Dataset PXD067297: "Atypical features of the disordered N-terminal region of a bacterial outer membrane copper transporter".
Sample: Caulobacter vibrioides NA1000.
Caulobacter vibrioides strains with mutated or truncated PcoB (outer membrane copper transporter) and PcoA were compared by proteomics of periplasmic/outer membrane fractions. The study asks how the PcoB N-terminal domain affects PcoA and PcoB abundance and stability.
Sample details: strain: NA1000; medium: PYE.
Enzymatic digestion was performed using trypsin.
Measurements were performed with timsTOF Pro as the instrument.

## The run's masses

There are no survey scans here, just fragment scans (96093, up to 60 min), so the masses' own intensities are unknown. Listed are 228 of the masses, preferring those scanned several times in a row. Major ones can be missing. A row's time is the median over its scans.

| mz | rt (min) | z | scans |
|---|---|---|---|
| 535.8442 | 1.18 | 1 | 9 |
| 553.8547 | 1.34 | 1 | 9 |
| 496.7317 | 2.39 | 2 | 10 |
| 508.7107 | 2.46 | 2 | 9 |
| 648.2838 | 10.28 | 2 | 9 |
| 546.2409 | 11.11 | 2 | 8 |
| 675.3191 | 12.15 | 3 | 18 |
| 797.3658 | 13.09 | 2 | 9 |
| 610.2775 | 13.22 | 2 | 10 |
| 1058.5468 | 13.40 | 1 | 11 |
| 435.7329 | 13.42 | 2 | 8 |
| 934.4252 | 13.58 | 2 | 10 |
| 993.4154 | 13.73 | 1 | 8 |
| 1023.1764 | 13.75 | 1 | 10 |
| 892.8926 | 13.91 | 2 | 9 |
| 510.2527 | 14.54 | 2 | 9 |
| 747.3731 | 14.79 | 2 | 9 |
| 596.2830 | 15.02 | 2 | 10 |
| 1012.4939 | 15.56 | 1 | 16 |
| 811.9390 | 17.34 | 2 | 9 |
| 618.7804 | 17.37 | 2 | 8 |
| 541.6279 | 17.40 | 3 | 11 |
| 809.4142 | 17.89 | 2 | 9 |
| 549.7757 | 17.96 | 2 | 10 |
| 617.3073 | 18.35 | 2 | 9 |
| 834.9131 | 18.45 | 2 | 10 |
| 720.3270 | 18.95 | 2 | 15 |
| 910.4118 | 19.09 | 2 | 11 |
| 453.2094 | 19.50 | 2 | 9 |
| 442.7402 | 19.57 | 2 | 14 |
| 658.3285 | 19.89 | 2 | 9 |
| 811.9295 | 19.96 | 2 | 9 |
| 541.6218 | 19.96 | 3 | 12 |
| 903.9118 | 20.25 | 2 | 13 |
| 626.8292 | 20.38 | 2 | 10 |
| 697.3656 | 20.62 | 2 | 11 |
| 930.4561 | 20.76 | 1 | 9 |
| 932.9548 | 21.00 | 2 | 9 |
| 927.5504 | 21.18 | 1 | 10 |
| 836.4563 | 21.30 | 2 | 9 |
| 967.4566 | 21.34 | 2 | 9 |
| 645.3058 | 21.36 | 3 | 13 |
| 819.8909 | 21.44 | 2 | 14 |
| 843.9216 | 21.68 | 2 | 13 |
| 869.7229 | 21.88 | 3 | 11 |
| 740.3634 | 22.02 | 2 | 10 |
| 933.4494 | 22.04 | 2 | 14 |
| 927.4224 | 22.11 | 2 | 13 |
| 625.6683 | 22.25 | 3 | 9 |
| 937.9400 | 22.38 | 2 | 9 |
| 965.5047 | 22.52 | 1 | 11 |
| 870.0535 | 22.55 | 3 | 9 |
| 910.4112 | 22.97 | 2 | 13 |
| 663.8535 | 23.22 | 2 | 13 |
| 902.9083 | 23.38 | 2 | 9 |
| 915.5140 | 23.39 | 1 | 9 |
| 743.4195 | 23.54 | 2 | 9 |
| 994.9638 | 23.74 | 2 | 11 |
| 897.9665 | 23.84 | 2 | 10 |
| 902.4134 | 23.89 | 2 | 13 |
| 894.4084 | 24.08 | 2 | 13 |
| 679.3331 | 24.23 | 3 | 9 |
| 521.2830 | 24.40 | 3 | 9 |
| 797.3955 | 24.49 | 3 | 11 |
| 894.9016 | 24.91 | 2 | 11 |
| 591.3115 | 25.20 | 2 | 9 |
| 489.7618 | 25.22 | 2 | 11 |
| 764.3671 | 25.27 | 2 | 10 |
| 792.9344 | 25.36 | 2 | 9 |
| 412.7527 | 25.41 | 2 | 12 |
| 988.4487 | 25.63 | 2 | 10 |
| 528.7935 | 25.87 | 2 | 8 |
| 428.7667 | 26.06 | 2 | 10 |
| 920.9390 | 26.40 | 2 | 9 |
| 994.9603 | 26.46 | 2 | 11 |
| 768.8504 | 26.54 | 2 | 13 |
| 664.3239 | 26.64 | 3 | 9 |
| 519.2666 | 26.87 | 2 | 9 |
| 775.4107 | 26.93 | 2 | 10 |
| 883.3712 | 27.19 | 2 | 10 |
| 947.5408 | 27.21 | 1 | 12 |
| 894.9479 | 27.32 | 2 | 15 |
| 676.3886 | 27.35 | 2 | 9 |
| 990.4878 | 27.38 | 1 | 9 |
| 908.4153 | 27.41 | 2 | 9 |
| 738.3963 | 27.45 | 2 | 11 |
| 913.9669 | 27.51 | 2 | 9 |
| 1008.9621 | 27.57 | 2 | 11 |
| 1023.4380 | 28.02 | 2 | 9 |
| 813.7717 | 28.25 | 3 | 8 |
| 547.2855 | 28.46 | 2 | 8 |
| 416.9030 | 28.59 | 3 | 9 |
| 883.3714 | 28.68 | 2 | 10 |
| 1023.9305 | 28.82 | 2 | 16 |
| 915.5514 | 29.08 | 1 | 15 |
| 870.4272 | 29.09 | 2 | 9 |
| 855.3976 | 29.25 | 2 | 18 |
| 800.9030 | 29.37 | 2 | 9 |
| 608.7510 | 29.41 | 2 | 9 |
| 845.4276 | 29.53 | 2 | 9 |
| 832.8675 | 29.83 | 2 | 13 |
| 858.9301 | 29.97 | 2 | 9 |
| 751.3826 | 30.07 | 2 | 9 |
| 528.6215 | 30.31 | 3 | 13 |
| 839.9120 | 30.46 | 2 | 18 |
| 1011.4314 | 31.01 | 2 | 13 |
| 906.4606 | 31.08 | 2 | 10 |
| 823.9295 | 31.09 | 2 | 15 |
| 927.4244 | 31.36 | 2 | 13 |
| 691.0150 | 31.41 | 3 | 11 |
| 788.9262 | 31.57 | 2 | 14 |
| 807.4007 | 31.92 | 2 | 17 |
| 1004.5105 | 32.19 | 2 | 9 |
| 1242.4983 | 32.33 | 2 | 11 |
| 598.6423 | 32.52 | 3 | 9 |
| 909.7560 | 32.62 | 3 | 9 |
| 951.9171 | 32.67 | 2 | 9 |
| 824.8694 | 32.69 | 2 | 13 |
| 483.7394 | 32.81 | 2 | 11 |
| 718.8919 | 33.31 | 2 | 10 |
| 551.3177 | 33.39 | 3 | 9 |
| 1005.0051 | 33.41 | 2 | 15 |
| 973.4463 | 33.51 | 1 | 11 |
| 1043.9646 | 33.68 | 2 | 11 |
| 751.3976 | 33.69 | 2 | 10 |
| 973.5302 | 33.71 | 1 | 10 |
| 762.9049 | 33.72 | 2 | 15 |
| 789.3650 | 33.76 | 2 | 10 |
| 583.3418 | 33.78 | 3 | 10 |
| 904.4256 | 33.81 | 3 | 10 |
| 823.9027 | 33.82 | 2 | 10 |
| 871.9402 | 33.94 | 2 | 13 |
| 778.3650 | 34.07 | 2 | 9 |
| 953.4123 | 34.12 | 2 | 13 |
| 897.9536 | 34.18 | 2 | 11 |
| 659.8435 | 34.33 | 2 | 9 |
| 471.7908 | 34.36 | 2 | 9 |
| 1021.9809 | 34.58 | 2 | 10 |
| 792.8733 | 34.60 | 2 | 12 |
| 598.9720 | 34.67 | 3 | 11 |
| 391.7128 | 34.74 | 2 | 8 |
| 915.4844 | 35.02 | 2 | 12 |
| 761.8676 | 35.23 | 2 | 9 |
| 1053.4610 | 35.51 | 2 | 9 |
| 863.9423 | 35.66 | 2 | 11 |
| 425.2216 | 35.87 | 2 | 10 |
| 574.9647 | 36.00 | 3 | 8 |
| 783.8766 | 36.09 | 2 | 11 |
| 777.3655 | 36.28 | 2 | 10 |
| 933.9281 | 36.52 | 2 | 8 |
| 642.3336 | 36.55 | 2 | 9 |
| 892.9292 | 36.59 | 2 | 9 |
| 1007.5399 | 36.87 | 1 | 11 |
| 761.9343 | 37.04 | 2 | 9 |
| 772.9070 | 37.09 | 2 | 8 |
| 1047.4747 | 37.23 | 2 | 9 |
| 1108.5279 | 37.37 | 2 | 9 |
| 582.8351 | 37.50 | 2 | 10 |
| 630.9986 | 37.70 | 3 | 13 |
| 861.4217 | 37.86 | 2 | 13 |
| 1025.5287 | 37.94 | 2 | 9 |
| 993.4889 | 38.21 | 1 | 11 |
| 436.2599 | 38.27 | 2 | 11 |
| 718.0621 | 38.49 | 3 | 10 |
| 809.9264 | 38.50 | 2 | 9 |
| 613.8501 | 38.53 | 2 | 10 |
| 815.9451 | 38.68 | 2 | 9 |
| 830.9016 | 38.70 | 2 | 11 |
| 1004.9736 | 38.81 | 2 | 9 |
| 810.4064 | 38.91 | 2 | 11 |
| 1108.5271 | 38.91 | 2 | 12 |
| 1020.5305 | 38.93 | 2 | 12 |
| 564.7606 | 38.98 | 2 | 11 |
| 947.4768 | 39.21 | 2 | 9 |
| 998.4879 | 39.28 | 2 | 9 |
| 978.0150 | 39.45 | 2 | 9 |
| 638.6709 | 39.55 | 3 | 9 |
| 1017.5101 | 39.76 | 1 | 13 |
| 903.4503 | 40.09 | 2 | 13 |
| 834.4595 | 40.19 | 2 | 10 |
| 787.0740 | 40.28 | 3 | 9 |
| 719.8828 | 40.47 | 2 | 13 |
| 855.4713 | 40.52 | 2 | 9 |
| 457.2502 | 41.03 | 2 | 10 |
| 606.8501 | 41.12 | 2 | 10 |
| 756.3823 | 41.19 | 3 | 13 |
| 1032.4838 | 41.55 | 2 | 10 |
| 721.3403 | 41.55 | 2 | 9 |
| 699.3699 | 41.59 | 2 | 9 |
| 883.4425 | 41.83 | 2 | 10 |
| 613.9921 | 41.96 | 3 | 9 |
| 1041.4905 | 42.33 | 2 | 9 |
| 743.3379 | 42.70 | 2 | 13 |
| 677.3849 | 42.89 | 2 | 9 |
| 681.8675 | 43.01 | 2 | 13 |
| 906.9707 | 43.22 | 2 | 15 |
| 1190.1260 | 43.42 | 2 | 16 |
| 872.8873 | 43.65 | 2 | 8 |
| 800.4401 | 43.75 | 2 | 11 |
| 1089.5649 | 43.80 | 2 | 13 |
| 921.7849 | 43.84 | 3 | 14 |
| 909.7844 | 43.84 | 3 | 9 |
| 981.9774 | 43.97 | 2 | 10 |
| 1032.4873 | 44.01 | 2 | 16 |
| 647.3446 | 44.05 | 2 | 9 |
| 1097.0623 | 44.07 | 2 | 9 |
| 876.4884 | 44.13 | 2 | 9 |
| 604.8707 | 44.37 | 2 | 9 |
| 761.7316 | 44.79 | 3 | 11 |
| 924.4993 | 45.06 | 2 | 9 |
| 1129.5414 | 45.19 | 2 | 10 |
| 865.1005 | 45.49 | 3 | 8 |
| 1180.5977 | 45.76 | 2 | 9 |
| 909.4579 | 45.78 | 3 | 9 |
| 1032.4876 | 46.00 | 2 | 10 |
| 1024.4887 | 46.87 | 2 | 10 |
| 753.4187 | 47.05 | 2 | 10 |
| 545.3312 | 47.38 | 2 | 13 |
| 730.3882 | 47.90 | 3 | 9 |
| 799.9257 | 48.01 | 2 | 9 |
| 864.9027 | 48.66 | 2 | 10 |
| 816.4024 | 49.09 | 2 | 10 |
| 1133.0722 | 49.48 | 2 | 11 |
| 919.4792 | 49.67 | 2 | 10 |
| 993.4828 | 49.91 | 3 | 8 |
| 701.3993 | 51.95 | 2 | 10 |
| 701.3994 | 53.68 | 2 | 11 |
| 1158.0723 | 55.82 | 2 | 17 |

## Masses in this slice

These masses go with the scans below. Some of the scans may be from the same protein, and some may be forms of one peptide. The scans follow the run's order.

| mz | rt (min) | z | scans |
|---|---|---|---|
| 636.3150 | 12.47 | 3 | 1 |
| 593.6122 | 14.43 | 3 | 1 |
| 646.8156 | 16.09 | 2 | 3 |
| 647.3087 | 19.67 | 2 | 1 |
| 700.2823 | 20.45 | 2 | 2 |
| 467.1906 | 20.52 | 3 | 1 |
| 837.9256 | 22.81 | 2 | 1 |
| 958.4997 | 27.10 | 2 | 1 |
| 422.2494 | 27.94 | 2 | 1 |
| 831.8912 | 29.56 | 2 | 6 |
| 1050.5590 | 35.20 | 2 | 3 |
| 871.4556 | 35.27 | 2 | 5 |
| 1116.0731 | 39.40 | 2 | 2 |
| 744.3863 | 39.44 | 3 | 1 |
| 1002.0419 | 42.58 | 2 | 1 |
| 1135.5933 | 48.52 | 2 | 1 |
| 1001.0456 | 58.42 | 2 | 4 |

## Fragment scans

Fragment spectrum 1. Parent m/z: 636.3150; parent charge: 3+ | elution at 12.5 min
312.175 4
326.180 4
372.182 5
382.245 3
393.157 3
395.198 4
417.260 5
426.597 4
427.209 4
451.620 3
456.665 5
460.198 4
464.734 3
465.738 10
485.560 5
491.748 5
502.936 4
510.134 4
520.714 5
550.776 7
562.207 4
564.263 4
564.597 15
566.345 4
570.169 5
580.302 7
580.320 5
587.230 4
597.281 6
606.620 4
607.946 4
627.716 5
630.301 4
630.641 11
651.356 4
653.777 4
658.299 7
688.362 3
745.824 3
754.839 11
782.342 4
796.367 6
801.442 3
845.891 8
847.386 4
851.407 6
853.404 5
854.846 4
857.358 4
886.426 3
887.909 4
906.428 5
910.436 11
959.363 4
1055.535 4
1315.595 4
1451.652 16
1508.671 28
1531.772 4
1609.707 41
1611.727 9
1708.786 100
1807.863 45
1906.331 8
Peak identities:
y5(2+)	326.180
y3	417.260
y7(2+)	427.209
y4	580.320
prec-H2O(3+)	630.301
prec-NH3(3+)	630.641
y5	651.356
y14-H2O(2+)	745.824
y14(2+)	754.839
y15-H2O(2+)	796.367
y16-H2O(2+)	845.891
y7	853.404
y8	910.436
y13	1451.652
y14	1508.671
y15	1609.707
y16	1708.786
y17	1807.863
Match: VVVTGHTDTSGSDAYNRK (near certain)

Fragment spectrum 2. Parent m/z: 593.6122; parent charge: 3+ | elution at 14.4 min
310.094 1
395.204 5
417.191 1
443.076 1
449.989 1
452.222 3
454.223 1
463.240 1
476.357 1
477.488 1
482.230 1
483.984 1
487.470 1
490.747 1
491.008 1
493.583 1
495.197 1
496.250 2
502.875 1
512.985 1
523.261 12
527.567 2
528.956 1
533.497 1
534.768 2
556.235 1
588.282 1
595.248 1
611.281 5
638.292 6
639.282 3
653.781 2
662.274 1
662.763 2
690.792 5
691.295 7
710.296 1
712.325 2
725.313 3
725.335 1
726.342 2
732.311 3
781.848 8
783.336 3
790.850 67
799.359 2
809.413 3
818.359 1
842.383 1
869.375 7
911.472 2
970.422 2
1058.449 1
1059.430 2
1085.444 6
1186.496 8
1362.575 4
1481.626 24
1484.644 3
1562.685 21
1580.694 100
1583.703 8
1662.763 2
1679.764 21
Compared with scan 1, this peptide measures about 128.11 Da lighter. Shifted by that mass, divided by the ion's charge: scan 1's y4 to 452.222 (y3 here), y7 to 725.313 (y6 here), y14(2+) to 690.792 (y13(2+) here), y15 to 1481.626 (y14 here), y16 to 1580.694 (y15 here).
Peak identities:
internal-VTGH	395.204
y3	452.222
y4	523.261
y15(3+)	527.567
y5	638.292
y12(2+)	662.274
y13(2+)	690.792
y13(2+) M+1	691.295
y6	725.313
y14-H2O(2+)	732.311
y15-H2O(2+)	781.848
y15(2+)	790.850
b8	809.413
y8	869.375
y9	970.422
y10	1085.444
y11	1186.496
y13-H2O	1362.575
y14	1481.626
y15-H2O	1562.685
y15	1580.694
y16	1679.764
Match: VVVTGHTDTSGSDAYNR (near certain)

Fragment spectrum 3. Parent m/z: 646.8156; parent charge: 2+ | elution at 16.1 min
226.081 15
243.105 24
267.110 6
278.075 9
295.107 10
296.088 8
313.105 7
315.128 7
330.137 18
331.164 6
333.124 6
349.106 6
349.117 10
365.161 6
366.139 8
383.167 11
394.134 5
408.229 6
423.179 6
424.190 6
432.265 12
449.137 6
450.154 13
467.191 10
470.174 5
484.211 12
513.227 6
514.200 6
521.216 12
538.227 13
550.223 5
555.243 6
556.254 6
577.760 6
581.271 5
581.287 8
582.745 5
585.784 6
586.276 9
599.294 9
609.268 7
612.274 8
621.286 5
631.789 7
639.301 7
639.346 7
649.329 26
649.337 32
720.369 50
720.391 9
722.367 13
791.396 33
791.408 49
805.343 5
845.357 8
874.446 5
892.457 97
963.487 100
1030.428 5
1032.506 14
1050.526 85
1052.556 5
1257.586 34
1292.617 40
Peak identities:
b2-NH3	226.081
b2	243.105
b3	330.137
internal-SMN	333.124
b4-H2O	383.167
b5-H2O	484.211
b6-H2O	555.243
y12-NH3(2+)	581.287
y6	649.337
y7	720.369
y8	791.408
b9-NH3	845.357
y9-H2O	874.446
y9	892.457
y10	963.487
b11-NH3	1030.428
y11-H2O	1032.506
y11	1050.526
prec	1292.617
Match: NQSATAASMNAVK (near certain)

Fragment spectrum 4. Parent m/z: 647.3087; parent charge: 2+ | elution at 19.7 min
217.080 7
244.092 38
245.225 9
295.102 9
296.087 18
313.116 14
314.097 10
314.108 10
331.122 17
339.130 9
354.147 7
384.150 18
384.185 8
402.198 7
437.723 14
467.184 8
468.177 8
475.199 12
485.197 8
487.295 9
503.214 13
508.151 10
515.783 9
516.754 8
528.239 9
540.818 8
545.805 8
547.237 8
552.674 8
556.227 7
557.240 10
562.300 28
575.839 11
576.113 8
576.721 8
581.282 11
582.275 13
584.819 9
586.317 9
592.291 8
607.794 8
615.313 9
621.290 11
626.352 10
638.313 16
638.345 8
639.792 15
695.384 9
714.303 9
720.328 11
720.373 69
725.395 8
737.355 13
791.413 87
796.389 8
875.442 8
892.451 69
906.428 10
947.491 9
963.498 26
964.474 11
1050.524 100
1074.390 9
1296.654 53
Relative to scan 3, this peptide measures about 0.99 Da heavier. Recurring here: that scan's y7, y8, y9, y10 and y11. Shifted by that mass: scan 3's b2 to 244.092, b3 to 331.122.
Peak identities:
b2	244.092
b3-H2O	313.116
b3-NH3	314.097
b3	331.122
b4-H2O	384.150
y9-H2O(2+)	437.723
b5-H2O	485.197
b5	503.214
y11-H2O(2+)	516.754
b6-H2O	556.227
y5	562.300
y12-NH3(2+)	581.282
prec-H2O(2+)	638.313
b8-H2O	714.303
y7	720.373
y8	791.413
y9-NH3	875.442
y9	892.451
y10	963.498
y11	1050.524
Match: N[Deamidated]QSATAASMNAVK (likely); or NQ[Deamidated]SATAASMNAVK (long shot)

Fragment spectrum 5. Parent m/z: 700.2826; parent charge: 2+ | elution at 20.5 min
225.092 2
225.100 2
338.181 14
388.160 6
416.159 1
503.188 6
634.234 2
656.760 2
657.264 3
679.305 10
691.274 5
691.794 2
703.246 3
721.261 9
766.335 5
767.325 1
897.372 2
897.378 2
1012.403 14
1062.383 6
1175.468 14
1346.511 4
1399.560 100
Peak identities:
b2	225.100
y2	338.181
b3	388.160
internal-HYD	416.159
b4	503.188
b5	634.234
y10(2+)	656.760
y10(2+) M+1	657.264
y5	679.305
prec-H2O(2+)	691.274
b6-H2O	703.246
b6	721.261
y6	766.335
y7	897.378
y8	1012.403
b9	1062.383
y9	1175.468
prec	1399.560
Match: SHYDMSPEDYR (near certain)

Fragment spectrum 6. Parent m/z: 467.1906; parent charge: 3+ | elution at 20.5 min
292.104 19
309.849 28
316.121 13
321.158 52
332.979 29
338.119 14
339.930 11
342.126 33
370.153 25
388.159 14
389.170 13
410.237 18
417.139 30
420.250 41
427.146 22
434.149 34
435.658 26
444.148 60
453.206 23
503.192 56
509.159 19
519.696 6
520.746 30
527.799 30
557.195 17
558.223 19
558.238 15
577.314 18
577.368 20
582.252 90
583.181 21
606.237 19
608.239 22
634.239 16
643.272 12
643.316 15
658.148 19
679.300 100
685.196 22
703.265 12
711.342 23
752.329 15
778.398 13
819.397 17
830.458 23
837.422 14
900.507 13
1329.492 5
The same neutral mass as scan 5, at another charge and at about the same time. Shared peaks include scan 5's b3, b4, b5 and y5.
Peak identities:
y2-NH3	321.158
b3-H2O	370.153
b3	388.159
y3	453.206
b4	503.192
y4	582.252
b5	634.239
y5	679.300
Match: SHYDMSPEDYR (near certain)

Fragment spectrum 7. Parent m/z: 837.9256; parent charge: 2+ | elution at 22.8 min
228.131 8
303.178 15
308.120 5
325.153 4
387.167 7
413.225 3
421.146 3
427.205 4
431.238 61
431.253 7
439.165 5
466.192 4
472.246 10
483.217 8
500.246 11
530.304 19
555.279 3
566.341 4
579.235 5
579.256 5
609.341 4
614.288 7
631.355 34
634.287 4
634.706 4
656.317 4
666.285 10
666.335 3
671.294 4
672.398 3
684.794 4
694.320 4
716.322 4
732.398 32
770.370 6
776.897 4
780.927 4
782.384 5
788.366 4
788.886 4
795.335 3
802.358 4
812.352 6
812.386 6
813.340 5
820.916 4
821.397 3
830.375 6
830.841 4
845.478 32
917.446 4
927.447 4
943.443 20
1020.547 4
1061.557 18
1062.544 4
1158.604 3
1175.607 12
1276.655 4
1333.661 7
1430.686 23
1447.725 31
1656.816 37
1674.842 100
Peak identities:
b2	228.131
y2	303.178
b3-NH3	325.153
y3-H2O	413.225
y3	431.238
b5-NH3	483.217
b5	500.246
y4	530.304
b6	614.288
y5	631.355
y6	732.398
b8-H2O	812.352
b8-NH3	813.340
b8	830.375
y7	845.478
b9	943.443
y9	1061.557
y10	1175.607
y11	1276.655
y12	1333.661
y13-NH3	1430.686
y13	1447.725
prec	1674.842
Match: NLNGTNSELTTVQQR (near certain)

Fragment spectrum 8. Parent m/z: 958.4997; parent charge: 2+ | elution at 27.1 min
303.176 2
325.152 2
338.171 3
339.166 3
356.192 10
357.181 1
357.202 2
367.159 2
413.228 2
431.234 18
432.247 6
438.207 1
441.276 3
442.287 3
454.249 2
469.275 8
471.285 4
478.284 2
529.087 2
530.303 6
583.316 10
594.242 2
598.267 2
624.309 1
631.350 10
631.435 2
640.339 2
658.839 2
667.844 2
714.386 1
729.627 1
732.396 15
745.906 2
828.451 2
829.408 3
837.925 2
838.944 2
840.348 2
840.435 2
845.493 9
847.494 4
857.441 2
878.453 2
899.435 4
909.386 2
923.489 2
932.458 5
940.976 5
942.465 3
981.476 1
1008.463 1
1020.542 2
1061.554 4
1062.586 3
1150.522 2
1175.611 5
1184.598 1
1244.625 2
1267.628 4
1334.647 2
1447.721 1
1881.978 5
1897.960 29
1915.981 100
Compared with scan 7, this peptide measures about 241.15 Da heavier. Recurring here: scan 7's y3, y4, y5, y6, y7, y9, y10 and y13. Shifted by that mass: scan 7's b2 to 469.275 (b4 here), b9 to 1184.598 (b11 here).
Peak identities:
y2	303.176
b3-NH3	339.166
b3	356.192
y3	431.234
b4	469.275
y4	530.303
b5	583.316
y5	631.350
b6	640.339
y6-H2O	714.386
y6	732.396
y7-NH3	828.451
y15-NH3(2+)	829.408
y15(2+)	837.925
y7	845.493
b9	942.465
y9	1061.554
y10	1175.611
b11	1184.598
b12-H2O	1267.628
y13	1447.721
prec	1915.981
Match: LQNLNGTNSELTTVQQR (near certain)

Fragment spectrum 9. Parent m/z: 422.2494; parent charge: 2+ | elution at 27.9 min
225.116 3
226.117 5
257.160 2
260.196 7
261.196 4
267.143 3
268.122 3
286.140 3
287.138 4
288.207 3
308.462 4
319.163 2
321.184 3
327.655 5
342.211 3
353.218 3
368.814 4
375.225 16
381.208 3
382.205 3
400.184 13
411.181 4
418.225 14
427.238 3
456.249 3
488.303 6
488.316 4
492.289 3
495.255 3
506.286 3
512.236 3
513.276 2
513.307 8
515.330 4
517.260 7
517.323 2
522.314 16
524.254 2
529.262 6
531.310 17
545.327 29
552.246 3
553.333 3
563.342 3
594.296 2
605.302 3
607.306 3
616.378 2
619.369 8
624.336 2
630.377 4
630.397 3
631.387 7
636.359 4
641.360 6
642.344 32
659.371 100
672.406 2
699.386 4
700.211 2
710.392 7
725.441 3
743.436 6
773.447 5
Peak identities:
y2	260.196
internal-GID	286.140
y6-H2O(2+)	321.184
y3	375.225
internal-NGID	400.184
y4	488.303
y5	545.327
y6-H2O	641.360
y6-NH3	642.344
y6	659.371
Match: ALNGIDLK (very likely)

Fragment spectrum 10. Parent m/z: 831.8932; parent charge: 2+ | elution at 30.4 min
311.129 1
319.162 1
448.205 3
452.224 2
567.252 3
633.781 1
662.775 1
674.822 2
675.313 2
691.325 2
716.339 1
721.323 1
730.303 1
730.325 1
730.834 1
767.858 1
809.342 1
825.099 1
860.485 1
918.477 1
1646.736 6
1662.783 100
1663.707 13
Peak identities:
y3	319.162
y4	448.205
b4	452.224
b5	567.252
y11(2+)	674.822
y6	721.323
b6	730.325
prec	1662.783
Match: SVQHDYIVC[Carbamidomethyl]LEDGK (very likely)

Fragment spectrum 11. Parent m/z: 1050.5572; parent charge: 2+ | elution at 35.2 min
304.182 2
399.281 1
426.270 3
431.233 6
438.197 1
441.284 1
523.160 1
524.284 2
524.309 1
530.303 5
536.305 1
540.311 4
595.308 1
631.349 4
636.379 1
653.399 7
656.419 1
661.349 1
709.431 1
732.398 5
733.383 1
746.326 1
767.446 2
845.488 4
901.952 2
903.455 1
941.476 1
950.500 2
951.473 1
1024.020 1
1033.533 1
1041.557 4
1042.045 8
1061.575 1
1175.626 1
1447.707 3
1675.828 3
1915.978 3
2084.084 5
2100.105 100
Compared with scan 8, this peptide measures about 184.11 Da heavier. The peaks in common include that scan's y3, y4, y5, y6, y7 and y13. Shifted by that mass: that scan's b3 to 540.311 (b5 here), b4 to 653.399 (b6 here), b5 to 767.446 (b7 here).
Peak identities:
b4	426.270
y3	431.233
y4	530.303
b5	540.311
y5	631.349
b6-NH3	636.379
b6	653.399
y6	732.398
b7	767.446
y7	845.488
y16(2+)	901.952
prec-H2O(2+)	1041.557
prec-NH3(2+)	1042.045
y13	1447.707
y17	1915.978
prec	2100.105
Match: IALQNLNGTNSELTTVQQR (near certain)

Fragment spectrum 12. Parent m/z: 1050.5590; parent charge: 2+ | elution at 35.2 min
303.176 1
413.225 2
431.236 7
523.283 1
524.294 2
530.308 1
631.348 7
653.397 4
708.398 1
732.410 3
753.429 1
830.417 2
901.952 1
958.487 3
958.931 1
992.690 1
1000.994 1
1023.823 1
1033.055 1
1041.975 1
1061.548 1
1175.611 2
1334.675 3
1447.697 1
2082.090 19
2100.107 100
Same precursor as scan 11 and at about the same time. Shared peaks include scan 11's b6, y3, y4, y5, y6, y13 and y16(2+).
Peak identities:
y2	303.176
y3-H2O	413.225
y3	431.236
b5-NH3	523.283
y4	530.308
y5	631.348
b6	653.397
y6	732.410
y16(2+)	901.952
y17(2+)	958.487
y9	1061.548
y10	1175.611
y13	1447.697
prec	2100.107
Match: IALQNLNGTNSELTTVQQR (near certain)

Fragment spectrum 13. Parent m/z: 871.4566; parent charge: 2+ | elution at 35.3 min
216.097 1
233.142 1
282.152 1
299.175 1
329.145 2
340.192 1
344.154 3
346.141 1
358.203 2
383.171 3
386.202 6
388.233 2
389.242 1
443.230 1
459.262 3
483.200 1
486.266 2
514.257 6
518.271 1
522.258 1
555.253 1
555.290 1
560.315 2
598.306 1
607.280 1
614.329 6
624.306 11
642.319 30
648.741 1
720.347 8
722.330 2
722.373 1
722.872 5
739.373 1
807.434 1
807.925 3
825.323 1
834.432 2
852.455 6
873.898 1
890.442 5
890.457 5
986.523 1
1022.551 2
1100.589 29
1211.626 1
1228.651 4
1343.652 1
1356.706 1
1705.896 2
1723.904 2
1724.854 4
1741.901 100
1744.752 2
Peak identities:
internal-SGA	216.097
b4	299.175
internal-SGAQ	344.154
b5	386.202
y4	388.233
b6	443.230
y5	459.262
a7	486.266
b7	514.257
y6	560.315
a8	614.329
b8-H2O	624.306
b8	642.319
y7	720.347
y15(2+)	722.373
b9	739.373
y17(2+)	807.434
b10-H2O	834.432
b10	852.455
y9	890.457
y10-NH3	986.523
b12	1022.551
y11	1100.589
y12-NH3	1211.626
y12	1228.651
y14	1356.706
prec	1741.901
Match: GAGLSGAQPIGLC[Carbamidomethyl]TAGVGR (near certain)

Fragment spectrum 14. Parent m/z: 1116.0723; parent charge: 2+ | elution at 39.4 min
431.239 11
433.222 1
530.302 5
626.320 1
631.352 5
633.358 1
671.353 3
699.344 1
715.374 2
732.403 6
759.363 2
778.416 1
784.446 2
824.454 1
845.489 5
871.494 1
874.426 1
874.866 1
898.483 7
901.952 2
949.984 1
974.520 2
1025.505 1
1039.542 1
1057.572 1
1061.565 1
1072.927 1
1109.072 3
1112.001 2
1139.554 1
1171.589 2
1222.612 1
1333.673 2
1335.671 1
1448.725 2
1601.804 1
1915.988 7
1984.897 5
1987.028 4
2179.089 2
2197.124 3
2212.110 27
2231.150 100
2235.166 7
Relative to scan 12, this peptide measures about 131.03 Da heavier. The peaks in common include that scan's y3, y4, y5, y6, y9 and y16(2+).
Peak identities:
y3	431.239
y4	530.302
y5	631.352
b6	671.353
y6-NH3	715.374
y6	732.403
b7	784.446
y7	845.489
b8	898.483
y16(2+)	901.952
y17-NH3(2+)	949.984
y8	974.520
b10-NH3	1039.542
y9	1061.565
y12	1333.673
y17	1915.988
y18	1987.028
prec	2231.150
Match: MIALQNLNGTNSELTTVQQR (near certain)

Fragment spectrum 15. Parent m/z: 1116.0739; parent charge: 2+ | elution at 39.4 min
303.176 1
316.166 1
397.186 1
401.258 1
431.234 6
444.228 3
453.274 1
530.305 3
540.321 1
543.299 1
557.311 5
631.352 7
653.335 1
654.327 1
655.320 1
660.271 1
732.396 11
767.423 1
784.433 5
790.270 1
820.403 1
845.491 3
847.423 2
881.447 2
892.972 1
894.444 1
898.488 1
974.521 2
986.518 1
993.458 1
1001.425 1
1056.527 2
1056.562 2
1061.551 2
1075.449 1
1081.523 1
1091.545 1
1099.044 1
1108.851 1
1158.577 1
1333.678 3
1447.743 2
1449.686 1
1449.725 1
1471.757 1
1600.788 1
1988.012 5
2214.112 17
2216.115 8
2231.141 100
The same precursor as scan 14 and at about the same time. The peaks in common include scan 14's y3, y4, y5, y6, y7, y8, y9 and y12.
Peak identities:
y2	303.176
b3	316.166
y3	431.234
y4	530.305
b5	557.311
y5	631.352
b6-H2O	653.335
b6-NH3	654.327
y6	732.396
b7-NH3	767.423
b7	784.433
y7	845.491
b8-NH3	881.447
b8	898.488
y8	974.521
b10	1056.562
y9	1061.551
y10-NH3	1158.577
y12	1333.678
b15	1600.788
prec	2231.141
Match: MIALQNLNGTNSELTTVQQR (near certain)

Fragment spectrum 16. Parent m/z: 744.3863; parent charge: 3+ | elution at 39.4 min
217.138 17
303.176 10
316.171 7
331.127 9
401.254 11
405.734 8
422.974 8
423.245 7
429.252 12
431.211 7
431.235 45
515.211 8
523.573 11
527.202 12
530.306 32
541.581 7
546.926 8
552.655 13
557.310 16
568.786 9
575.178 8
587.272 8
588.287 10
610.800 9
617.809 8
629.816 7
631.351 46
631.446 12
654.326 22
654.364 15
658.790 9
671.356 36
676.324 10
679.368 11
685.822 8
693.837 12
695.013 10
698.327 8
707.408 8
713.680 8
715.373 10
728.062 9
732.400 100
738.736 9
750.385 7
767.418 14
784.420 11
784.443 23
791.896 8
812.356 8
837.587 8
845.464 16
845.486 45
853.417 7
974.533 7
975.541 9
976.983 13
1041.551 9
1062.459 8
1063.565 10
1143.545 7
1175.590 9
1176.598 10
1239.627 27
The same neutral mass as scan 15, at another charge and at about the same time. Shared peaks include scan 15's b7, y2, y3, y4, y5, y6, y7 and y8.
Peak identities:
a2	217.138
y2	303.176
b3	316.171
internal-NSE	331.127
y7(2+)	423.245
b4	429.252
internal-SELT	431.211
y3	431.235
y4	530.306
b5	557.310
y11-H2O(2+)	629.816
y5	631.351
b6-NH3	654.326
b6	671.356
y6-NH3	715.373
y6	732.400
b7-NH3	767.418
b7	784.443
y7	845.486
y8	974.533
y8 M+1	975.541
y19-H2O(2+)	1041.551
y10	1175.590
y10 M+1	1176.598
b12-H2O	1239.627
Match: MIALQNLNGTNSELTTVQQR (near certain)

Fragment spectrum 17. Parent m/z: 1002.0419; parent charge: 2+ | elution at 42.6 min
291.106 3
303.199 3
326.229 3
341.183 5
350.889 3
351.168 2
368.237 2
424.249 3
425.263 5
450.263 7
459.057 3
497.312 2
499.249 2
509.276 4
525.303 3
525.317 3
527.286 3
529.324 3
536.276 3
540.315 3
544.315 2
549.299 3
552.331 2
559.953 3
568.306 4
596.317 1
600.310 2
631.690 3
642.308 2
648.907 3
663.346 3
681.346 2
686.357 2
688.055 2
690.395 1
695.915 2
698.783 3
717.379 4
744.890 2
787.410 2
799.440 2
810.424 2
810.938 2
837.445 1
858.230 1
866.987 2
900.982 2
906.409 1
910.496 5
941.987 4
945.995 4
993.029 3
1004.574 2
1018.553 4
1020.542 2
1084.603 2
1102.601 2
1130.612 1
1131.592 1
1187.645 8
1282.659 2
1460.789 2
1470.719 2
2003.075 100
Peak identities:
y3	303.199
b5-H2O	424.249
y4	450.263
b6-H2O	525.303
b8	717.379
y18-H2O(2+)	900.982
prec-H2O(2+)	993.029
y10	1130.612
y11	1187.645
y14	1460.789
prec	2003.075
Match: LASLGTSSVGLDTHLTFVGK (very likely)

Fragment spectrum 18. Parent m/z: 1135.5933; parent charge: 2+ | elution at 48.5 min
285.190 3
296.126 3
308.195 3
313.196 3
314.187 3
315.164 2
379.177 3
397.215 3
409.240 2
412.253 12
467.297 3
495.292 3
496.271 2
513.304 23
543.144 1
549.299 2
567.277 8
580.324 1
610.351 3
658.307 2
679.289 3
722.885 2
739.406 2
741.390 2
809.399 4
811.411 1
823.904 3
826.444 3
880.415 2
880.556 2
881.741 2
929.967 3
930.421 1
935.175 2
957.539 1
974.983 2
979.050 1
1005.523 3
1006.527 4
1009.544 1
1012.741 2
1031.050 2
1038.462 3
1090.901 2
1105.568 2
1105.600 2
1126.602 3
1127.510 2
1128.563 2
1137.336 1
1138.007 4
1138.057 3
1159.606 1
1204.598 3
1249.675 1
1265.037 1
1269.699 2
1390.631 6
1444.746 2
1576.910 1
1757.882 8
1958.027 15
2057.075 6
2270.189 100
Peak identities:
a3	285.190
b4	412.253
b5-H2O	495.292
b5-NH3	496.271
b5	513.304
y5	567.277
b6	610.351
y6-NH3	679.289
y14(2+)	722.885
b7	739.406
y7	809.399
b8	826.444
y18(2+)	929.967
y9	1005.523
b11-H2O	1105.600
prec-H2O(2+)	1126.602
y14	1444.746
y17	1757.882
y19	1958.027
y20	2057.075
prec	2270.189
Match: NVVVTPESPVTAAPVLEGFDTK (very likely)

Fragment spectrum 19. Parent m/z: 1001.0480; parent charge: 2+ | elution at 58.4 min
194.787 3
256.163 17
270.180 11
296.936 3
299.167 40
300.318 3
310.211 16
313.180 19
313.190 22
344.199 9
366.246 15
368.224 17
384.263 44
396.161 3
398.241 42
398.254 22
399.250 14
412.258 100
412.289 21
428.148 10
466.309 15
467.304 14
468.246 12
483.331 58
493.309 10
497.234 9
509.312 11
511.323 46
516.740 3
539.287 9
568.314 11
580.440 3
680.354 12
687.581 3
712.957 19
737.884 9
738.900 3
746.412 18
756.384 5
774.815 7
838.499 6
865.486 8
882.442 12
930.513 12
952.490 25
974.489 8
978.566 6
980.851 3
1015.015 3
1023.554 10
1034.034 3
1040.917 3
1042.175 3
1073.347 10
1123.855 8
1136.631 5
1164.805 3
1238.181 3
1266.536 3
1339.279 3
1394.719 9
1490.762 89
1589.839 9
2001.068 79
Peak identities:
b3	256.163
internal-IGV	270.180
b4	313.190
a5	384.263
b5	412.258
internal-PQEL	468.246
a6	483.331
b6-H2O	493.309
b6	511.323
internal-PQELA	539.287
b9	865.486
y8	952.490
b10	978.566
y10	1136.631
y13	1490.762
y14	1589.839
Match: AAIGVVPQELAADVFFTPR (very likely)

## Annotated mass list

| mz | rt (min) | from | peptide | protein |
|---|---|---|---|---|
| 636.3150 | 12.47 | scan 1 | VVVTGHTDTSGSDAYNRK | Peptidoglycan-associated outer membrane lipoprotein (A0A0H3C7T2) |
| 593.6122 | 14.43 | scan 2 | VVVTGHTDTSGSDAYNR | Peptidoglycan-associated outer membrane lipoprotein (A0A0H3C7T2) |
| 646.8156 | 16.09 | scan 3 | NQSATAASMNAVK | fljK |
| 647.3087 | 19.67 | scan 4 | N[Deamidated]QSATAASMNAVK (site uncertain) | fljK |
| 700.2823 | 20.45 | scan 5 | SHYDMSPEDYR | ROS/MUCR transcriptional regulator (A0A0H3C7B0) |
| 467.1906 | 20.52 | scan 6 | SHYDMSPEDYR | ROS/MUCR transcriptional regulator (A0A0H3C7B0) |
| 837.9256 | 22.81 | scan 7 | NLNGTNSELTTVQQR | fljK |
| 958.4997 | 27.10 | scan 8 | LQNLNGTNSELTTVQQR | fljK |
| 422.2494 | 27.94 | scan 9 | ALNGIDLK | ABC transporter ATP-binding protein (A0A0H3C4N4) |
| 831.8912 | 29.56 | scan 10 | SVQHDYIVC[Carbamidomethyl]LEDGK | ROS/MUCR transcriptional regulator (A0A0H3C7B0) |
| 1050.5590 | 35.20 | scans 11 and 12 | IALQNLNGTNSELTTVQQR | fljK |
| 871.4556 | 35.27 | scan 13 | GAGLSGAQPIGLC[Carbamidomethyl]TAGVGR | Peptidoglycan-associated outer membrane lipoprotein (A0A0H3C7T2) |
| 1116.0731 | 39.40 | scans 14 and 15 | MIALQNLNGTNSELTTVQQR | fljK |
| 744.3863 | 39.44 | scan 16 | MIALQNLNGTNSELTTVQQR | fljK |
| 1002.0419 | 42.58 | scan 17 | LASLGTSSVGLDTHLTFVGK | fljK |
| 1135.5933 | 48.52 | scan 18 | NVVVTPESPVTAAPVLEGFDTK | ABC transporter ATP-binding protein (A0A0H3C4N4) |
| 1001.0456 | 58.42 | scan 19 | AAIGVVPQELAADVFFTPR | ABC transporter ATP-binding protein (A0A0H3C4N4) |

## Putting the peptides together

- Scans 1, 2 and 13: 3 peptides of Peptidoglycan-associated outer membrane lipoprotein (CCNA_00784, A0A0H3C7T2). These scans cover residues 93-111 and 334-351 of its 407 residues.
- Scans 3, 4, 7, 8, 11, 12, 14, 15, 16 and 17: 6 peptides of Flagellin FljK (fljK, P18913). These scans cover residues 13-32, 54-66 and 201-220 of its 273 residues.
- Scans 5, 6 and 10: 2 peptides of ROS/MUCR transcriptional regulator (CCNA_01418, A0A0H3C7B0). These scans cover residues 77-90 and 101-111 of its 148 residues.
- Scans 9, 18 and 19: 3 peptides of ABC transporter ATP-binding protein (CCNA_00188, A0A0H3C4N4). These scans cover residues 28-35, 86-104 and 237-258 of its 320 residues.